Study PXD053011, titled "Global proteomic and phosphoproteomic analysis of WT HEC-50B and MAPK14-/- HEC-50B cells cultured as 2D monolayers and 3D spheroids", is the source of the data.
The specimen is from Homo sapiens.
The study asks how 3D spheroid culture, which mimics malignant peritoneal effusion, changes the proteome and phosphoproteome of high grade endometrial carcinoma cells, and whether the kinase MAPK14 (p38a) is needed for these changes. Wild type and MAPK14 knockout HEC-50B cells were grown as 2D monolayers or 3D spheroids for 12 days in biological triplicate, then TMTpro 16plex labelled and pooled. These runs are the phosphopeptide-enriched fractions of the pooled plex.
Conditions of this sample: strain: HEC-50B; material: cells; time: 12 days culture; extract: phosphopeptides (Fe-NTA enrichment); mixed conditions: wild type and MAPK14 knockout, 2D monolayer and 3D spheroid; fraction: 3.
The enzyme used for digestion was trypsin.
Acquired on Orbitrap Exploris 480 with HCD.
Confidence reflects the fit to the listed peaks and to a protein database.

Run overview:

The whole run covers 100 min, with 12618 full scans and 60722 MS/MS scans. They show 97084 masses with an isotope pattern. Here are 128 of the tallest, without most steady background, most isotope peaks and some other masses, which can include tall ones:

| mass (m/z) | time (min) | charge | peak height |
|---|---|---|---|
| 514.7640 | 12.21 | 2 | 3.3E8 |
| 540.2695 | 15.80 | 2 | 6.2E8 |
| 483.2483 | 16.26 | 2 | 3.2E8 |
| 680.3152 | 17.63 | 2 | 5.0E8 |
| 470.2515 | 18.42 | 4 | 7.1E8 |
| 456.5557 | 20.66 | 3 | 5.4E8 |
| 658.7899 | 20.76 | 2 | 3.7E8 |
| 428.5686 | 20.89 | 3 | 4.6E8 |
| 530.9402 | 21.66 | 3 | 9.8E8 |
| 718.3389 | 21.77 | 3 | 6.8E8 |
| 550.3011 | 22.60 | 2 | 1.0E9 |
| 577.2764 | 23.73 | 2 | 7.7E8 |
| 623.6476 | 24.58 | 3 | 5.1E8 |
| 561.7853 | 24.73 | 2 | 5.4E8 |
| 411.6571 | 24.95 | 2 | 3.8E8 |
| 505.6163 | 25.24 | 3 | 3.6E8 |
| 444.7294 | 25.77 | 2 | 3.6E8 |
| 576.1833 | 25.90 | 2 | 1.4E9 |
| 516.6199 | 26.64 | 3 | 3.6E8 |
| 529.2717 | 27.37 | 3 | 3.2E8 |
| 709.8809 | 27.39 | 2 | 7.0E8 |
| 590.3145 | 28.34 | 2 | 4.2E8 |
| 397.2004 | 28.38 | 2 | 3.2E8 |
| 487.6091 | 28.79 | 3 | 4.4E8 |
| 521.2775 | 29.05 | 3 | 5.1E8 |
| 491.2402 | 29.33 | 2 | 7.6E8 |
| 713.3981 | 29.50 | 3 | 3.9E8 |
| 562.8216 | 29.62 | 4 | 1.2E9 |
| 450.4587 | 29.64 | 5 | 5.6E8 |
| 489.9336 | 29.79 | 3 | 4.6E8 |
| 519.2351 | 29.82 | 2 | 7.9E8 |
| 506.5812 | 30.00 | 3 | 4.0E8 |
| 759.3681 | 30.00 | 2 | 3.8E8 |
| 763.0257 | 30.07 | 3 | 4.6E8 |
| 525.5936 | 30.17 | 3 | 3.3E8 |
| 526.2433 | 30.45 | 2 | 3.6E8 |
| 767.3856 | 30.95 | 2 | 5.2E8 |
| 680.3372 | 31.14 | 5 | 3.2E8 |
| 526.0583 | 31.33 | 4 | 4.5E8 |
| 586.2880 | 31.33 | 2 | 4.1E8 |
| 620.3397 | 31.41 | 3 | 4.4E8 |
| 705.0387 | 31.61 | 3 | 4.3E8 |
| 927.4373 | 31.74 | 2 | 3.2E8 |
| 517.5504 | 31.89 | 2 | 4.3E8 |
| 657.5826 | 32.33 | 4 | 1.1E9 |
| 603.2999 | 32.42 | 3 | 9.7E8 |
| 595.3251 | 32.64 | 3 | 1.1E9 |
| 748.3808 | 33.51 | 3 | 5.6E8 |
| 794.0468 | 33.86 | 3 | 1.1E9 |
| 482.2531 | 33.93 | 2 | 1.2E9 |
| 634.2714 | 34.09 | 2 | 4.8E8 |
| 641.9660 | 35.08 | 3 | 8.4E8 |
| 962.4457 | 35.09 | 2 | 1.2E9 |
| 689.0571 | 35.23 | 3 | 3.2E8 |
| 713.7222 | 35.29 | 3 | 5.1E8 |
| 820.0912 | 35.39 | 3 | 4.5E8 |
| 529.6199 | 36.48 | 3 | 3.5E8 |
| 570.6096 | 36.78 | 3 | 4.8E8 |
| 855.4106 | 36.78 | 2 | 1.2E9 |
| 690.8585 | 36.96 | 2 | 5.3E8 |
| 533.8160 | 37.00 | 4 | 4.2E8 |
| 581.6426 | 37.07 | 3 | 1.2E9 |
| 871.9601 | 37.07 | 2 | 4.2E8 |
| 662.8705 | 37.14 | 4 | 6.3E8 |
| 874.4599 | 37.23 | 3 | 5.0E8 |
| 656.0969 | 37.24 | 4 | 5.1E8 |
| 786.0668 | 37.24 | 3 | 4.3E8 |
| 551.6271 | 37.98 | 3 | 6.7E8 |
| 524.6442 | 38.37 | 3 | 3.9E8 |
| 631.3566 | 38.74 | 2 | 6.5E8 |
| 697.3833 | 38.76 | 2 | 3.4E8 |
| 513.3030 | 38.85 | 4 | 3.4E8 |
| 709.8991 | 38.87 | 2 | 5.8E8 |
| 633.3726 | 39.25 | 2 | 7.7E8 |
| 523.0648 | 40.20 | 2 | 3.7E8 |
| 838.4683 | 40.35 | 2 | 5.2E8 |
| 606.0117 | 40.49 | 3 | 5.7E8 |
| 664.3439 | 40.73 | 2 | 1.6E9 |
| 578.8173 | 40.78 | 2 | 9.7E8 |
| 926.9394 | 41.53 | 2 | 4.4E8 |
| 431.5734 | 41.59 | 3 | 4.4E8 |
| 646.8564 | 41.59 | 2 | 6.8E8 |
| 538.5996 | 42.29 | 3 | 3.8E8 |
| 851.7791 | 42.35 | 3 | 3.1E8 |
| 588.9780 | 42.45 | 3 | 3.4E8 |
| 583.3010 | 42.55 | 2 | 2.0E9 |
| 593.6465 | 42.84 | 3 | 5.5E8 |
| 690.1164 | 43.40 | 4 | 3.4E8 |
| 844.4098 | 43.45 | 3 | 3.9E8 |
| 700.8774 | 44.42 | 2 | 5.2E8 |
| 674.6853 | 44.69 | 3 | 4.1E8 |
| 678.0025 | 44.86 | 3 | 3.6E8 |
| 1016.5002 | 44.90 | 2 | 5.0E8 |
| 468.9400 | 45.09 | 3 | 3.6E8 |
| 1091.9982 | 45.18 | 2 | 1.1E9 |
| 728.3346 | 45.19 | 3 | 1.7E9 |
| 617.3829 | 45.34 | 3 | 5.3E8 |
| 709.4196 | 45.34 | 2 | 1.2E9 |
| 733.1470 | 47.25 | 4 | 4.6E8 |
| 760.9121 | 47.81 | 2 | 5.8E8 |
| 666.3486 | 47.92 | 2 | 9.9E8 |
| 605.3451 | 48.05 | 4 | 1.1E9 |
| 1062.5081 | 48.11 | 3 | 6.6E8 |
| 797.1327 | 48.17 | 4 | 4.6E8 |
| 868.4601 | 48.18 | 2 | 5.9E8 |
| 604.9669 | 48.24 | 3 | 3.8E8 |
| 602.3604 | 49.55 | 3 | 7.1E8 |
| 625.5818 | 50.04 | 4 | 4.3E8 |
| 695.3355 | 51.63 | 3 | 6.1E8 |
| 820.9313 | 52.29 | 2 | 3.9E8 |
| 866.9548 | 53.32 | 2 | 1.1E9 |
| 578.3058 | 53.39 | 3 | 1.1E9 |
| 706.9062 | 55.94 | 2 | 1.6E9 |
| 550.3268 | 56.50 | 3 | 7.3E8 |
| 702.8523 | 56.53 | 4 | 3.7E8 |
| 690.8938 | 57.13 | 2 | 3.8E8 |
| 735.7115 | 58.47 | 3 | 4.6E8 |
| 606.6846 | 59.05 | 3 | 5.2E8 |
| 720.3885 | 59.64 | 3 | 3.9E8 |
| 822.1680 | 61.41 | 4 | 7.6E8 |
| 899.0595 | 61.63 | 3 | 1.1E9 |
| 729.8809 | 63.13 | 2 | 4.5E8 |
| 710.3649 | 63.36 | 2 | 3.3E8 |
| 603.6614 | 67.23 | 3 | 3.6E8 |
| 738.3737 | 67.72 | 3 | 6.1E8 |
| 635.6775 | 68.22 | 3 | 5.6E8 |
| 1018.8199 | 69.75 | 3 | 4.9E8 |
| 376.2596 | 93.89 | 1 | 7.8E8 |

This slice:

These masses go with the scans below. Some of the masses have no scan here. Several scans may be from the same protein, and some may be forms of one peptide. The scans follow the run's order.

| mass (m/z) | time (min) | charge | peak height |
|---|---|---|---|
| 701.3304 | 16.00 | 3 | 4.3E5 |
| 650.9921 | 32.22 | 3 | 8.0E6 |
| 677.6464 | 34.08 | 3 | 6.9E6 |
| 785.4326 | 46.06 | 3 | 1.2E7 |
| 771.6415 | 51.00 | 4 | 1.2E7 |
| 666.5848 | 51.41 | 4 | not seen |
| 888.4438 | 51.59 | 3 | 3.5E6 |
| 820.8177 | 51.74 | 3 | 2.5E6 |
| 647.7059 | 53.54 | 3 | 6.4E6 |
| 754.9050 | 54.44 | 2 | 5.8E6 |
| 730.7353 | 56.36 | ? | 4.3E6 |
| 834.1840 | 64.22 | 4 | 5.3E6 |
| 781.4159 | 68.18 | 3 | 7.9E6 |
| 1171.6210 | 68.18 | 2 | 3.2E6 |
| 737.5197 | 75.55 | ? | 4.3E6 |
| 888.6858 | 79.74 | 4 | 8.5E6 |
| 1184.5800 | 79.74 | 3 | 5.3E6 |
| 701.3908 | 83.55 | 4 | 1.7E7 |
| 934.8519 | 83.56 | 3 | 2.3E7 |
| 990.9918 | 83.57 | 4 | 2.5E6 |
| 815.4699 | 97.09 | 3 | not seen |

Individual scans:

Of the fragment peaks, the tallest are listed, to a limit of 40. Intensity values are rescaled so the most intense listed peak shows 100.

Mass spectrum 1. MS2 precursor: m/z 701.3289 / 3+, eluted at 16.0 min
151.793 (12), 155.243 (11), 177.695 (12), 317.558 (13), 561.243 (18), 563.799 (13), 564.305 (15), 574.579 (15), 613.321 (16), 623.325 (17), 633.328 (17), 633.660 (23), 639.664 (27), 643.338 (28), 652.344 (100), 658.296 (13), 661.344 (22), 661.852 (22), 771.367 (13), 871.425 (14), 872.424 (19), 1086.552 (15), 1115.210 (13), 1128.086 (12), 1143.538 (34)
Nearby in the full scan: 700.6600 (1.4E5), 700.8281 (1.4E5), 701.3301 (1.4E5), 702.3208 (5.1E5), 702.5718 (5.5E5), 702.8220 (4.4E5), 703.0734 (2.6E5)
Interpreted peaks: no assignments
Suggested sequence: unidentified

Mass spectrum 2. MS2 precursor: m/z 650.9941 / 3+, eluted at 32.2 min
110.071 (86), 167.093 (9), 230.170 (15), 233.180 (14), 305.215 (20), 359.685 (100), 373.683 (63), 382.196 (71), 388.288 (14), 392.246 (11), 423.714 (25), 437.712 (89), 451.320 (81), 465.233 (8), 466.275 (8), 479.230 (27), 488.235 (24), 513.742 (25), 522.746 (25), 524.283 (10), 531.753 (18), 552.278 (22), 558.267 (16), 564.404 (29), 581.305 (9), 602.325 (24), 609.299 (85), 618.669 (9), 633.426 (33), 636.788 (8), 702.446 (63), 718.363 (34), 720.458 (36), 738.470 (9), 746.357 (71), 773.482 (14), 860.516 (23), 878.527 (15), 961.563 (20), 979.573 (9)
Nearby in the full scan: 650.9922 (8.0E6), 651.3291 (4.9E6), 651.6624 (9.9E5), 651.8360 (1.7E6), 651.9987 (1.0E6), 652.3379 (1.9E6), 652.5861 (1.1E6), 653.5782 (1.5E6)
Interpreted peaks:
451.320  y1
564.404  y2
392.246  b1
552.278  b2
609.299  b3
746.357  b4
373.683  b4^2+
437.712  b5^2+
488.235  b6^2+
531.753  b7^2+
633.426  y3-H3PO4
720.458  y4-H3PO4
878.527  y6-H3PO4
979.573  y7-H3PO4
479.230  b6-H2O^2+
522.746  b7-H2O^2+
558.267  b8-H2O^2+
524.283  a2
581.305  a3
718.363  a4
110.071  imm. H
305.215  cleaved tag
Suggested sequence: [+304.2071]-SC[+57.0215]GHQTSASS[+79.9663]LK[+304.2071] (confidence 75%) or [+304.2071]-SC[+57.0215]GHQTS[+79.9663]ASSLK[+304.2071] (confidence 20%)
These differ only in where the modification sits.
Source protein: Ras-related GTP-binding protein C (RRAGC, Q9HB90)

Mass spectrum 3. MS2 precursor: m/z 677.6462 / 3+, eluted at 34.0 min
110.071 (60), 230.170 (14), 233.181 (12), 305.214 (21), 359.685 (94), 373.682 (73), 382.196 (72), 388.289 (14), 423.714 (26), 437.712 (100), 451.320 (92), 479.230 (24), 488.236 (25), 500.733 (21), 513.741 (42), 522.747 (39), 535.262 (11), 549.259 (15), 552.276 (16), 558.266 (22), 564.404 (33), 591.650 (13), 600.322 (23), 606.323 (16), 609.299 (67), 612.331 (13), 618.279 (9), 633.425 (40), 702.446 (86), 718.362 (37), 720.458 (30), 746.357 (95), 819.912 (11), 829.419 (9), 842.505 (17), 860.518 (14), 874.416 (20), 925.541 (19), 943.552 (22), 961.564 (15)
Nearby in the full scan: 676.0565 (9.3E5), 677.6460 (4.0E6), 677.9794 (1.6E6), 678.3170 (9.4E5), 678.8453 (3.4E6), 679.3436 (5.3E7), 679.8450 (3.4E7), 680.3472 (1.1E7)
Interpreted peaks:
451.320  y1
564.404  y2
552.276  b2
609.299  b3
746.357  b4
373.682  b4^2+
874.416  b5
437.712  b5^2+
488.236  b6^2+
633.425  y3-H3PO4
720.458  y4-H3PO4
479.230  b6-H2O^2+
522.747  b7-H3PO4^2+
558.266  b8-H3PO4^2+
718.362  a4
110.071  imm. H
305.214  cleaved tag
Suggested sequence: [+304.2071]-SC[+57.0215]GHQTS[+79.9663]ASS[+79.9663]LK[+304.2071] (confidence 50%) or [+304.2071]-SC[+57.0215]GHQT[+79.9663]SASS[+79.9663]LK[+304.2071] (confidence 40%)
These differ only in where the modification sits.
Source protein: Ras-related GTP-binding protein C (RRAGC, Q9HB90)

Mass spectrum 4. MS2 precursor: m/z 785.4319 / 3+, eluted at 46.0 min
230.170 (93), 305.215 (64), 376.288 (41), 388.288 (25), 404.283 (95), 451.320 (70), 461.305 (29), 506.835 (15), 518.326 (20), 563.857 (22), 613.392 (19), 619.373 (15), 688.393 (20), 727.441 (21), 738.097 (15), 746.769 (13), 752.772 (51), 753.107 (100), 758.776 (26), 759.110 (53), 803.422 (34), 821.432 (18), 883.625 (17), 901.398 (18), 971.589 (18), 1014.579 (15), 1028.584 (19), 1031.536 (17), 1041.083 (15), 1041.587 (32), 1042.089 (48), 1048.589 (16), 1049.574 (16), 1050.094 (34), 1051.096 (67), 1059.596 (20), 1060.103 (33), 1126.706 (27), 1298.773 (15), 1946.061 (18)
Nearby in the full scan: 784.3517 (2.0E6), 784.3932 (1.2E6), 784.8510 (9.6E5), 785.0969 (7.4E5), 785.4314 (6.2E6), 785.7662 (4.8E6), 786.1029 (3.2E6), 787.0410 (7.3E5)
Interpreted peaks:
451.320  y1
883.625  y2
506.835  y3^2+
1126.706  y4
563.857  y4^2+
613.392  y5^2+
727.441  y7^2+
404.283  b1
461.305  b2
518.326  b3
619.373  b4
901.398  b6
688.393  b5-H3PO4
803.422  b6-H3PO4
1031.536  b8-H3PO4
376.288  a1
752.772  precursor-H3PO4^3+
305.215  cleaved tag
753.107  precursor-H3PO4^3+ 13C
Suggested sequence: [+304.2071]-VGGTS[+79.9663]DVEVNEK[+304.2071]K[+304.2071] (confidence 95%)
Source protein: 60 kDa heat shock protein, mitochondrial (HSPD1, P10809)

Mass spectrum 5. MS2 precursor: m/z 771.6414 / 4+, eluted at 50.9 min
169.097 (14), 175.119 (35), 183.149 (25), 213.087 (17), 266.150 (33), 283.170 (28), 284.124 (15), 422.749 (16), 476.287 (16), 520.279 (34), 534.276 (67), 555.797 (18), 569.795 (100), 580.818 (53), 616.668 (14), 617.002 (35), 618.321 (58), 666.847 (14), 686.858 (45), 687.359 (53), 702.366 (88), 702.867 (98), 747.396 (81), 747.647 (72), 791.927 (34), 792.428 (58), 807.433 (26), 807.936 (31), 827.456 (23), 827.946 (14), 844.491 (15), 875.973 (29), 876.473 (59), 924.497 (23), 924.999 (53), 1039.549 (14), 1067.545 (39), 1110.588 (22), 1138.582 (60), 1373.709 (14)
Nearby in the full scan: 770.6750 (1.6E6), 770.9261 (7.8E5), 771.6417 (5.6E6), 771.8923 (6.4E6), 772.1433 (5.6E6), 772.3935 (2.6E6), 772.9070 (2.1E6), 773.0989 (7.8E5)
Interpreted peaks:
175.119  y1
283.170  y4^2+
1067.545  b6
534.276  b6^2+
1138.582  b7
569.795  b7^2+
618.321  b8^2+
666.847  b9^2+
702.366  b10^2+
807.433  b12^2+
844.491  y7-H3PO4
422.749  y7-H3PO4^2+
580.818  y11-H3PO4^2+
686.858  y13-H3PO4^2+
791.927  y15-H3PO4^2+
875.973  y17-H3PO4^2+
924.497  y18-H3PO4^2+
1039.549  a6
1110.588  a7
169.097  int. AP
213.087  int. PD
266.150  int. APP
284.124  int. PDA
476.287  int. PPAPL
687.359  y13-H3PO4^2+ 13C
702.867  b10^2+ 13C
792.428  y15-H3PO4^2+ 13C
807.936  b12^2+ 13C
876.473  y17-H3PO4^2+ 13C
Suggested sequence: [+304.2071]-RDFTNEAPPAPLPDASASPLS[+79.9663]PHRR (confidence 80%) or [+304.2071]-RDFTNEAPPAPLPDASAS[+79.9663]PLSPHRR (confidence 5%) or none of these (confidence 15%)
These differ only in where the modification sits.
Source protein: Myosin phosphatase Rho-interacting protein (MPRIP, Q6WCQ1)

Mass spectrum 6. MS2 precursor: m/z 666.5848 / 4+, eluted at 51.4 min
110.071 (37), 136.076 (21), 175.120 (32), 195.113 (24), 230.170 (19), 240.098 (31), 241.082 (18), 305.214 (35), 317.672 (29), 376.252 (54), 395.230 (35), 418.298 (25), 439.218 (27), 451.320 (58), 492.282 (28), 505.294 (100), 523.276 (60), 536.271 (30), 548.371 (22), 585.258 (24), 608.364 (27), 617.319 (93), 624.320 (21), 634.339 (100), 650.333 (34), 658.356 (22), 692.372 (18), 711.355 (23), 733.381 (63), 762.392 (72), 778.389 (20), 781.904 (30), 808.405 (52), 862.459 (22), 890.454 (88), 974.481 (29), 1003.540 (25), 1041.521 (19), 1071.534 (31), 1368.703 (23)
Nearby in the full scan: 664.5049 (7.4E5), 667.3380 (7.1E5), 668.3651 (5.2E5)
Interpreted peaks:
175.120  y1
523.276  y4
624.320  y5
711.355  y6
808.405  y7
585.258  y10^2+
376.252  b1
505.294  b2
634.339  b3
762.392  b4
890.454  b5
1003.540  b6
439.218  y8-H3PO4^2+
974.481  y9-H3PO4
1071.534  y10-H3PO4
536.271  y10-H3PO4^2+
1368.703  y13-H3PO4
733.381  y14-H3PO4^2+
781.904  y15-H3PO4^2+
862.459  a5
195.113  int. PP
395.230  int. PPLS
492.282  int. PPPLS
110.071  imm. H
305.214  cleaved tag
Suggested sequence: [+304.2071]-AEEQQLPPPLSPPS[+79.9663]PSTPNHR (confidence 99%)
Source protein: Myosin phosphatase Rho-interacting protein (MPRIP, Q6WCQ1)

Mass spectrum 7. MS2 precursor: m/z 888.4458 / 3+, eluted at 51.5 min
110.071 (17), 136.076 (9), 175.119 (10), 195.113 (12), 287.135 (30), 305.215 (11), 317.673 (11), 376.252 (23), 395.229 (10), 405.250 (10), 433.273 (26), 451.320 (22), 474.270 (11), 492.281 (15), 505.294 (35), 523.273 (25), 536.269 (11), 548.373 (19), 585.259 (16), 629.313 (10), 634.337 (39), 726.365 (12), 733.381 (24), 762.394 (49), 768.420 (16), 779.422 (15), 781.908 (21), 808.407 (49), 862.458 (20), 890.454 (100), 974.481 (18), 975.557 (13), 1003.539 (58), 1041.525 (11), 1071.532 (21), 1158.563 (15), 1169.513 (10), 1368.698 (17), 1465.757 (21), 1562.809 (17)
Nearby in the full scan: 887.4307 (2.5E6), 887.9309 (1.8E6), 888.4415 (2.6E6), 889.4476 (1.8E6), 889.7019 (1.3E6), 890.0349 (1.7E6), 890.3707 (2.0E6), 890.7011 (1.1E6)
Same neutral mass as scan 6, in a different charge state and at about the same time. The peaks in common include scan 6's b3, b4, b5, b6, y1, y4, y7 and y10^2+.
Interpreted peaks:
175.119  y1
523.273  y4
808.407  y7
1169.513  y10
585.259  y10^2+
376.252  b1
505.294  b2
634.337  b3
762.394  b4
890.454  b5
1003.539  b6
974.481  y9-H3PO4
1071.532  y10-H3PO4
536.269  y10-H3PO4^2+
1158.563  y11-H3PO4
1368.698  y13-H3PO4
1465.757  y14-H3PO4
733.381  y14-H3PO4^2+
1562.809  y15-H3PO4
781.908  y15-H3PO4^2+
862.458  a5
195.113  int. PP
395.229  int. PPLS
405.250  int. LPPP
492.281  int. PPPLS
110.071  imm. H
305.215  cleaved tag
Suggested sequence: [+304.2071]-AEEQQLPPPLSPPS[+79.9663]PSTPNHR (confidence 98%)
Source protein: Myosin phosphatase Rho-interacting protein (MPRIP, Q6WCQ1)

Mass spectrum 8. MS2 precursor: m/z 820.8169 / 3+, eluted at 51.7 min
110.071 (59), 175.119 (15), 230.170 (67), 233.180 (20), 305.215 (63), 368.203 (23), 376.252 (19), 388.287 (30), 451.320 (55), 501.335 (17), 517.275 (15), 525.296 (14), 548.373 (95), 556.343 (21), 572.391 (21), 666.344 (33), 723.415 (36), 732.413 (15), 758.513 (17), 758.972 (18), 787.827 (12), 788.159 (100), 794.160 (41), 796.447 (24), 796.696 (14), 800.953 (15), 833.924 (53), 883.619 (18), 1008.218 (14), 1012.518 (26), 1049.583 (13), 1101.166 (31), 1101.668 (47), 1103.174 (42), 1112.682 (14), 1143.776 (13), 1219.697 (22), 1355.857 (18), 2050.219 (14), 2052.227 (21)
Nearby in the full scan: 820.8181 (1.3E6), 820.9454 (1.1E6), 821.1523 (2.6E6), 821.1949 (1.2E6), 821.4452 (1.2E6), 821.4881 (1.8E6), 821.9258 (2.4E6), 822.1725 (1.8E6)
Interpreted peaks:
451.320  y1
883.619  y2
1143.776  y4
572.391  y4^2+
1355.857  y6
1219.697  b6-H3PO4
788.159  precursor-H3PO4^3+
305.215  cleaved tag
Suggested sequence: [+304.2071]-SK[+304.2071]S[+79.9663]NPDFLK[+304.2071]K[+304.2071] (confidence 50%) or [+304.2071]-S[+79.9663]K[+304.2071]SNPDFLK[+304.2071]K[+304.2071] (confidence 40%)
These differ only in where the modification sits.
Source protein: Myosin phosphatase Rho-interacting protein (MPRIP, Q6WCQ1)

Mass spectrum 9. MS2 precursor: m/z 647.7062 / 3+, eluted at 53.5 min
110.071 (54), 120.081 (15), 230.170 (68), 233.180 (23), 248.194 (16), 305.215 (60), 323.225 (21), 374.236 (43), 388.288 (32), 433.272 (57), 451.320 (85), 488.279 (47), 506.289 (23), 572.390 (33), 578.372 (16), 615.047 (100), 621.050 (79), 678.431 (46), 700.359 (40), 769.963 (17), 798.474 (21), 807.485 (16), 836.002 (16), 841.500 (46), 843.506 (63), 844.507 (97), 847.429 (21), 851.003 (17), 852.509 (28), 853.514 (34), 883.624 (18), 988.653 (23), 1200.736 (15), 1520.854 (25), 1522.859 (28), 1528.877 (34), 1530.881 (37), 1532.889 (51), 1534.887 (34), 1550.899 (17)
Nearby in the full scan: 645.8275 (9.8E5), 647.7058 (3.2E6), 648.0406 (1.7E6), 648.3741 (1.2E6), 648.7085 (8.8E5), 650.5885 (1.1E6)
Interpreted peaks:
451.320  y1
883.624  y2
572.390  y4^2+
678.431  y6^2+
488.279  b2-H3PO4
700.359  b4-H3PO4
847.429  b5-H3PO4
615.047  precursor-H3PO4^3+
120.081  imm. F
305.215  cleaved tag
Suggested sequence: [+304.2071]-S[+79.9663]NPDFLK[+304.2071]K[+304.2071] (confidence 99%)
Source protein: Myosin phosphatase Rho-interacting protein (MPRIP, Q6WCQ1)

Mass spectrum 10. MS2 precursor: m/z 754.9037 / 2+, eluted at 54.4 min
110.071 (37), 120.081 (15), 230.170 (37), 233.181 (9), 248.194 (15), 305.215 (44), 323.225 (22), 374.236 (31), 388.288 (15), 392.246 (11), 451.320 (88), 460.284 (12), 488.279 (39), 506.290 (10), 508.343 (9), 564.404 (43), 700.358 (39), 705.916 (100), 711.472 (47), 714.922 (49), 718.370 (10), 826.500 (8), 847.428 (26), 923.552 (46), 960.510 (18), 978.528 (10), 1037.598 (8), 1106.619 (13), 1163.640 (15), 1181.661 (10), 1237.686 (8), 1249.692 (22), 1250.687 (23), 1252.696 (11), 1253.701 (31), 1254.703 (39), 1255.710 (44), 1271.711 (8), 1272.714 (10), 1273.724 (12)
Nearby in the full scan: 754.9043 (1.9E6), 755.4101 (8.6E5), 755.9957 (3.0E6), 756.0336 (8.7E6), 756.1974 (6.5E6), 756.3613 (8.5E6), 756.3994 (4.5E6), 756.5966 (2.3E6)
Interpreted peaks:
451.320  y1
564.404  y2
711.472  y3
826.500  y4
923.552  y5
1037.598  y6
488.279  b2-H3PO4
700.358  b4-H3PO4
847.428  b5-H3PO4
960.510  b6-H3PO4
705.916  precursor-H3PO4^2+
120.081  imm. F
305.215  cleaved tag
Suggested sequence: [+304.2071]-S[+79.9663]NPDFLK[+304.2071] (confidence 99%)
Source protein: Myosin phosphatase Rho-interacting protein (MPRIP, Q6WCQ1)

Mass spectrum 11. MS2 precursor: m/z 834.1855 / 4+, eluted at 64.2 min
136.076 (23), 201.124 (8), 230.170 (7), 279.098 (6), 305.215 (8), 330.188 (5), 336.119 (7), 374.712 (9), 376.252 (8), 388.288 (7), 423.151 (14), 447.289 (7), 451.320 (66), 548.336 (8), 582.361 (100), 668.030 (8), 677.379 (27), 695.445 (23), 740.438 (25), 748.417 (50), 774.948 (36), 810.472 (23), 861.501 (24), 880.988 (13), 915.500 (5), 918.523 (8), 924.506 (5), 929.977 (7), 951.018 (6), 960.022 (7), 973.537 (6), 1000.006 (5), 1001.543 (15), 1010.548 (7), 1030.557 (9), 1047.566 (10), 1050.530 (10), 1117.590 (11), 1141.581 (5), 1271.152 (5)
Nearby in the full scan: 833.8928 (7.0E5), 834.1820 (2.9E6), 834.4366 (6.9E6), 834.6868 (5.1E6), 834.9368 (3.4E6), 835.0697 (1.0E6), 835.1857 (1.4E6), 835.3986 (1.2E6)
Interpreted peaks:
451.320  y1
582.361  y2
695.445  y3
810.472  y4
973.537  y5
1030.557  y6
1117.590  y7
376.252  b1
447.289  b2
548.336  b3
677.379  b4
748.417  b5
861.501  b6
918.523  b7
1047.566  b8
740.438  b9^2+
929.977  b12^2+
774.948  b10-H3PO4^2+
880.988  b12-H3PO4^2+
924.506  b13-H3PO4^2+
960.022  b14-H3PO4^2+
1000.006  b14-H2O^2+
1010.548  b15-H3PO4^2+
1050.530  b15-H2O^2+
1271.152  b20-H3PO4^2+
201.124  int. TV
279.098  int. YD
336.119  int. GYD
423.151  int. SGYD
136.076  imm. Y
305.215  cleaved tag
Suggested sequence: [+304.2071]-AATEALGEK[+304.2071]S[+79.9663]PDSATVSGYDIMK[+304.2071] (confidence 99%)
Source protein: Myosin phosphatase Rho-interacting protein (MPRIP, Q6WCQ1)

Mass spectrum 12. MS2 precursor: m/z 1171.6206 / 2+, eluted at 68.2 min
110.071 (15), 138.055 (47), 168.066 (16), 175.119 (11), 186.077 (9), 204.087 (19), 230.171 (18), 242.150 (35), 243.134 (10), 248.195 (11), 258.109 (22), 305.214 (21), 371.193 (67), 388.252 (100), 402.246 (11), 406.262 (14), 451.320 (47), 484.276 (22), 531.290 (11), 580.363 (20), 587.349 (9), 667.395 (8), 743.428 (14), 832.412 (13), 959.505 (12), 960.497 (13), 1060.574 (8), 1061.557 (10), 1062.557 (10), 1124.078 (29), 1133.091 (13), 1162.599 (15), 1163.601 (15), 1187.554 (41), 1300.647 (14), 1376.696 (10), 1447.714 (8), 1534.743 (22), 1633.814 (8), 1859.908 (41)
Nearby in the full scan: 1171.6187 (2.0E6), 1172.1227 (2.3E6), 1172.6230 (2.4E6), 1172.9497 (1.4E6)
Interpreted peaks:
451.320  y1
580.363  y2
743.428  y3
959.505  y5
242.150  b2
371.193  b3
484.276  b4
305.214  cleaved tag
Suggested sequence: IQEIIEQLDVTTSEYEK[+304.2071] (confidence 90%)
Source protein: 60 kDa heat shock protein, mitochondrial (HSPD1, P10809)

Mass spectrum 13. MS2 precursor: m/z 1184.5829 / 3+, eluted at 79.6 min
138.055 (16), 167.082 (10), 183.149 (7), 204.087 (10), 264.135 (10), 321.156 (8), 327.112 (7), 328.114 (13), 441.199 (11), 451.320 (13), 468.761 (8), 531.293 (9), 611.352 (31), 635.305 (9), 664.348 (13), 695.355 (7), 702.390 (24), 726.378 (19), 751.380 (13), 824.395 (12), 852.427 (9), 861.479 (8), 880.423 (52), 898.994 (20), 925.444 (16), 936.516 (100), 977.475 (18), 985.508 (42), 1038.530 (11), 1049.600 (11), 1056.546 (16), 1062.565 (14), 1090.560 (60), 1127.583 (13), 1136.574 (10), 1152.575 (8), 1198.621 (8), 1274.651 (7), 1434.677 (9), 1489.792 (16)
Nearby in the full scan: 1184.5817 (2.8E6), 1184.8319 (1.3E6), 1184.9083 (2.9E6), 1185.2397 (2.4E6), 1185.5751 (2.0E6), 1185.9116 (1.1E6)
Interpreted peaks:
451.320  y1
611.352  y2
726.378  y3
936.516  y5
468.761  y5^2+
1049.600  y6
1489.792  y10
898.994  y13^2+
664.348  b3
751.380  b4
880.423  b5
977.475  b6
1090.560  b7
1274.651  b9
1434.677  b10
852.427  a5
1062.565  a7
328.114  int. PDD
441.199  int. LPDD
635.305  int. PPLPDD
Suggested sequence: [+304.2071]-TEESEPLPSC[+57.0215]PGS[+79.9663]PPLPDDLLPLDC[+57.0215]K[+304.2071] (confidence 99%)
Source protein: STAGA complex 65 subunit gamma (SUPT7L, O94864)

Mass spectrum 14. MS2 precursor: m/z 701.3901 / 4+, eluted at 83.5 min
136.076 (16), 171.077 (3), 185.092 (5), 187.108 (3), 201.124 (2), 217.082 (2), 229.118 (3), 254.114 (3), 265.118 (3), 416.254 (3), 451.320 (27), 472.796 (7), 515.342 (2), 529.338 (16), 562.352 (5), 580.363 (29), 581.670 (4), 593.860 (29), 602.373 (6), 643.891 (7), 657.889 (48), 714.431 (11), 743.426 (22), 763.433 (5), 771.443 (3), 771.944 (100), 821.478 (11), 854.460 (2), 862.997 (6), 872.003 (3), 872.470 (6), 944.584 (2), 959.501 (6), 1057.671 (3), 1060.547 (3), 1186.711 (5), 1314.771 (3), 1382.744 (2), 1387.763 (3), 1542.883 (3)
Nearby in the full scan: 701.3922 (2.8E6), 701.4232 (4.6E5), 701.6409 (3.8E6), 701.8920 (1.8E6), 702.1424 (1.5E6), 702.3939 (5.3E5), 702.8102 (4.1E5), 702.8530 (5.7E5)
Against scan 12, the neutral mass is about 460.30 Da heavier. Recurring here: that scan's y1, y2, y3 and y5. Moved by the same mass: scan 12's b4 to 944.584 (b5 here).
Interpreted peaks:
451.320  y1
580.363  y2
743.426  y3
872.470  y4
959.501  y5
1060.547  y6
416.254  b4^2+
944.584  b5
472.796  b5^2+
1057.671  b6
529.338  b6^2+
1186.711  b7
593.860  b7^2+
1314.771  b8
657.889  b8^2+
714.431  b9^2+
1542.883  b10
771.944  b10^2+
821.478  b11^2+
872.003  b12^2+
562.352  y2-H2O
854.460  y4-H2O
763.433  b10-NH3^2+
862.997  b12-H2O^2+
201.124  int. VT
217.082  int. SE
229.118  int. LD
136.076  imm. Y
Suggested sequence: [+304.2071]-RIQEIIEQLDVTTSEYEK[+304.2071] (confidence 99%)
Source protein: 60 kDa heat shock protein, mitochondrial (HSPD1, P10809)

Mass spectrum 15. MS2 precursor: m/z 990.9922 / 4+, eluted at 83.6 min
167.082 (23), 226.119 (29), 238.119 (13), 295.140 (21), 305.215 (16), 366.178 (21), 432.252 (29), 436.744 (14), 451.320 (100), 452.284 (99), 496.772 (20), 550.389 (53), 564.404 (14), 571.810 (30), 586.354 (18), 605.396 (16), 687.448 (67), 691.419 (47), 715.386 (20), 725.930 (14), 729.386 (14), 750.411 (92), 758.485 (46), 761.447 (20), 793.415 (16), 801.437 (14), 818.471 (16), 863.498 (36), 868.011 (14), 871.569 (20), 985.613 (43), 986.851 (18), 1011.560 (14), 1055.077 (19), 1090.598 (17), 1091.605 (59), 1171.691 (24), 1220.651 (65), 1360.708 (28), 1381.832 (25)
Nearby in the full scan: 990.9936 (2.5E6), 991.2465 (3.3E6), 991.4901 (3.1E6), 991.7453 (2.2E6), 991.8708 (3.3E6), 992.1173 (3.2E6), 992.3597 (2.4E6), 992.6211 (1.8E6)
Interpreted peaks:
451.320  y1
550.389  y2
687.448  y3
758.485  y4
871.569  y5
985.613  y6
1171.691  y7
586.354  y7^2+
1381.832  y9
691.419  y9^2+
452.284  b1
750.411  b4
863.498  b5
1091.605  b7
1220.651  b8
725.930  y10-H3PO4^2+
761.447  y11-H3PO4^2+
801.437  y11-H2O^2+
818.471  y12-H3PO4^2+
868.011  y13-H3PO4^2+
1011.560  y16-H3PO4^2+
1055.077  y17-H3PO4^2+
1090.598  y18-H3PO4^2+
1360.708  b10-H3PO4
226.119  int. PQ
305.215  cleaved tag
Suggested sequence: [+304.2071]-FPSNLEVEAS[+79.9663]PQASSAEVNAS[+79.9663]PLWNLAHVK[+304.2071] (confidence 98%)
Source protein: STAGA complex 65 subunit gamma (SUPT7L, O94864)

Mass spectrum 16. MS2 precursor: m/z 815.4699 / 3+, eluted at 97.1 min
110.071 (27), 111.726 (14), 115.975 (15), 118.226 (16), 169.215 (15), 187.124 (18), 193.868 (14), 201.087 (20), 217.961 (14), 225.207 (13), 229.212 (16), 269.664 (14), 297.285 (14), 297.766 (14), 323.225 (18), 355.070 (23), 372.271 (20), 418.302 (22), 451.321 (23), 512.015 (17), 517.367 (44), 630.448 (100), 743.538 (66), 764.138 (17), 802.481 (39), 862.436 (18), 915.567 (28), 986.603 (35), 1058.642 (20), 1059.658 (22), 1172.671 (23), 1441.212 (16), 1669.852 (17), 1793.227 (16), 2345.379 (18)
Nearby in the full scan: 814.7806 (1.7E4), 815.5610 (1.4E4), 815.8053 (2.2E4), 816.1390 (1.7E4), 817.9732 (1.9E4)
Interpreted peaks:
802.481  y7
915.567  y8
986.603  y9
1172.671  y11
418.302  b1
517.367  b2
630.448  b3
743.538  b4
1058.642  b7
201.087  int. AE
Suggested sequence: [+304.2071]-LVIIAEDVDGEALSTLVLNR (confidence 90%)
Source protein: 60 kDa heat shock protein, mitochondrial (HSPD1, P10809)

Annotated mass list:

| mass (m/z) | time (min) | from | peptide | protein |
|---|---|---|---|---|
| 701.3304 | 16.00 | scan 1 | unassigned | - |
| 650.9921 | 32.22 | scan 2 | [+304.2071]-SC[+57.0215]GHQTSASS[+79.9663]LK[+304.2071] (site uncertain) | RRAGC |
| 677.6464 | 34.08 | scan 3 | [+304.2071]-SC[+57.0215]GHQTS[+79.9663]ASS[+79.9663]LK[+304.2071] (site uncertain) | RRAGC |
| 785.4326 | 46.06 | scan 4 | [+304.2071]-VGGTS[+79.9663]DVEVNEK[+304.2071]K[+304.2071] | HSPD1 |
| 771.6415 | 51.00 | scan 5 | [+304.2071]-RDFTNEAPPAPLPDASASPLS[+79.9663]PHRR (site uncertain) | MPRIP |
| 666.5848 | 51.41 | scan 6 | [+304.2071]-AEEQQLPPPLSPPS[+79.9663]PSTPNHR | MPRIP |
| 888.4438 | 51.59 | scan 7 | [+304.2071]-AEEQQLPPPLSPPS[+79.9663]PSTPNHR | MPRIP |
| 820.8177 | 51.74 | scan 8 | [+304.2071]-SK[+304.2071]S[+79.9663]NPDFLK[+304.2071]K[+304.2071] (site uncertain) | MPRIP |
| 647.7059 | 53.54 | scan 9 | [+304.2071]-S[+79.9663]NPDFLK[+304.2071]K[+304.2071] | MPRIP |
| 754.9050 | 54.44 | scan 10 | [+304.2071]-S[+79.9663]NPDFLK[+304.2071] | MPRIP |
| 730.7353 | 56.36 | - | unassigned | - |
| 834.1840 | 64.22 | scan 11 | [+304.2071]-AATEALGEK[+304.2071]S[+79.9663]PDSATVSGYDIMK[+304.2071] | MPRIP |
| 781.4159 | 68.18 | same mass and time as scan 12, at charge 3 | IQEIIEQLDVTTSEYEK[+304.2071] | HSPD1 |
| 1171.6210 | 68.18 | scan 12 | IQEIIEQLDVTTSEYEK[+304.2071] | HSPD1 |
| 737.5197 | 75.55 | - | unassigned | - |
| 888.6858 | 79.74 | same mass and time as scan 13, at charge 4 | [+304.2071]-TEESEPLPSC[+57.0215]PGS[+79.9663]PPLPDDLLPLDC[+57.0215]K[+304.2071] | SUPT7L |
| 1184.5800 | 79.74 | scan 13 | [+304.2071]-TEESEPLPSC[+57.0215]PGS[+79.9663]PPLPDDLLPLDC[+57.0215]K[+304.2071] | SUPT7L |
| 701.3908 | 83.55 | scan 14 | [+304.2071]-RIQEIIEQLDVTTSEYEK[+304.2071] | HSPD1 |
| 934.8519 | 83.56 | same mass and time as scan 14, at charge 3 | [+304.2071]-RIQEIIEQLDVTTSEYEK[+304.2071] | HSPD1 |
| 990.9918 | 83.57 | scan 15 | [+304.2071]-FPSNLEVEAS[+79.9663]PQASSAEVNAS[+79.9663]PLWNLAHVK[+304.2071] | SUPT7L |
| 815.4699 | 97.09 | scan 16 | [+304.2071]-LVIIAEDVDGEALSTLVLNR | HSPD1 |

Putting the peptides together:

- Scans 4, 12, 14 and 16: 4 peptides of 60 kDa heat shock protein, mitochondrial (HSPD1, P10809). These scans cover residues 271-290, 370-387 and 406-418 of its 573 residues.
- Scans 5, 6, 7, 8, 9, 10 and 11: 6 peptides of Myosin phosphatase Rho-interacting protein (MPRIP, Q6WCQ1). These scans cover residues 279-299, 345-369 and 968-1000 of its 1025 residues.
- Scans 13 and 15: 2 peptides of STAGA complex 65 subunit gamma (SUPT7L, O94864). These scans cover residues 96-121 and 314-343 of its 414 residues.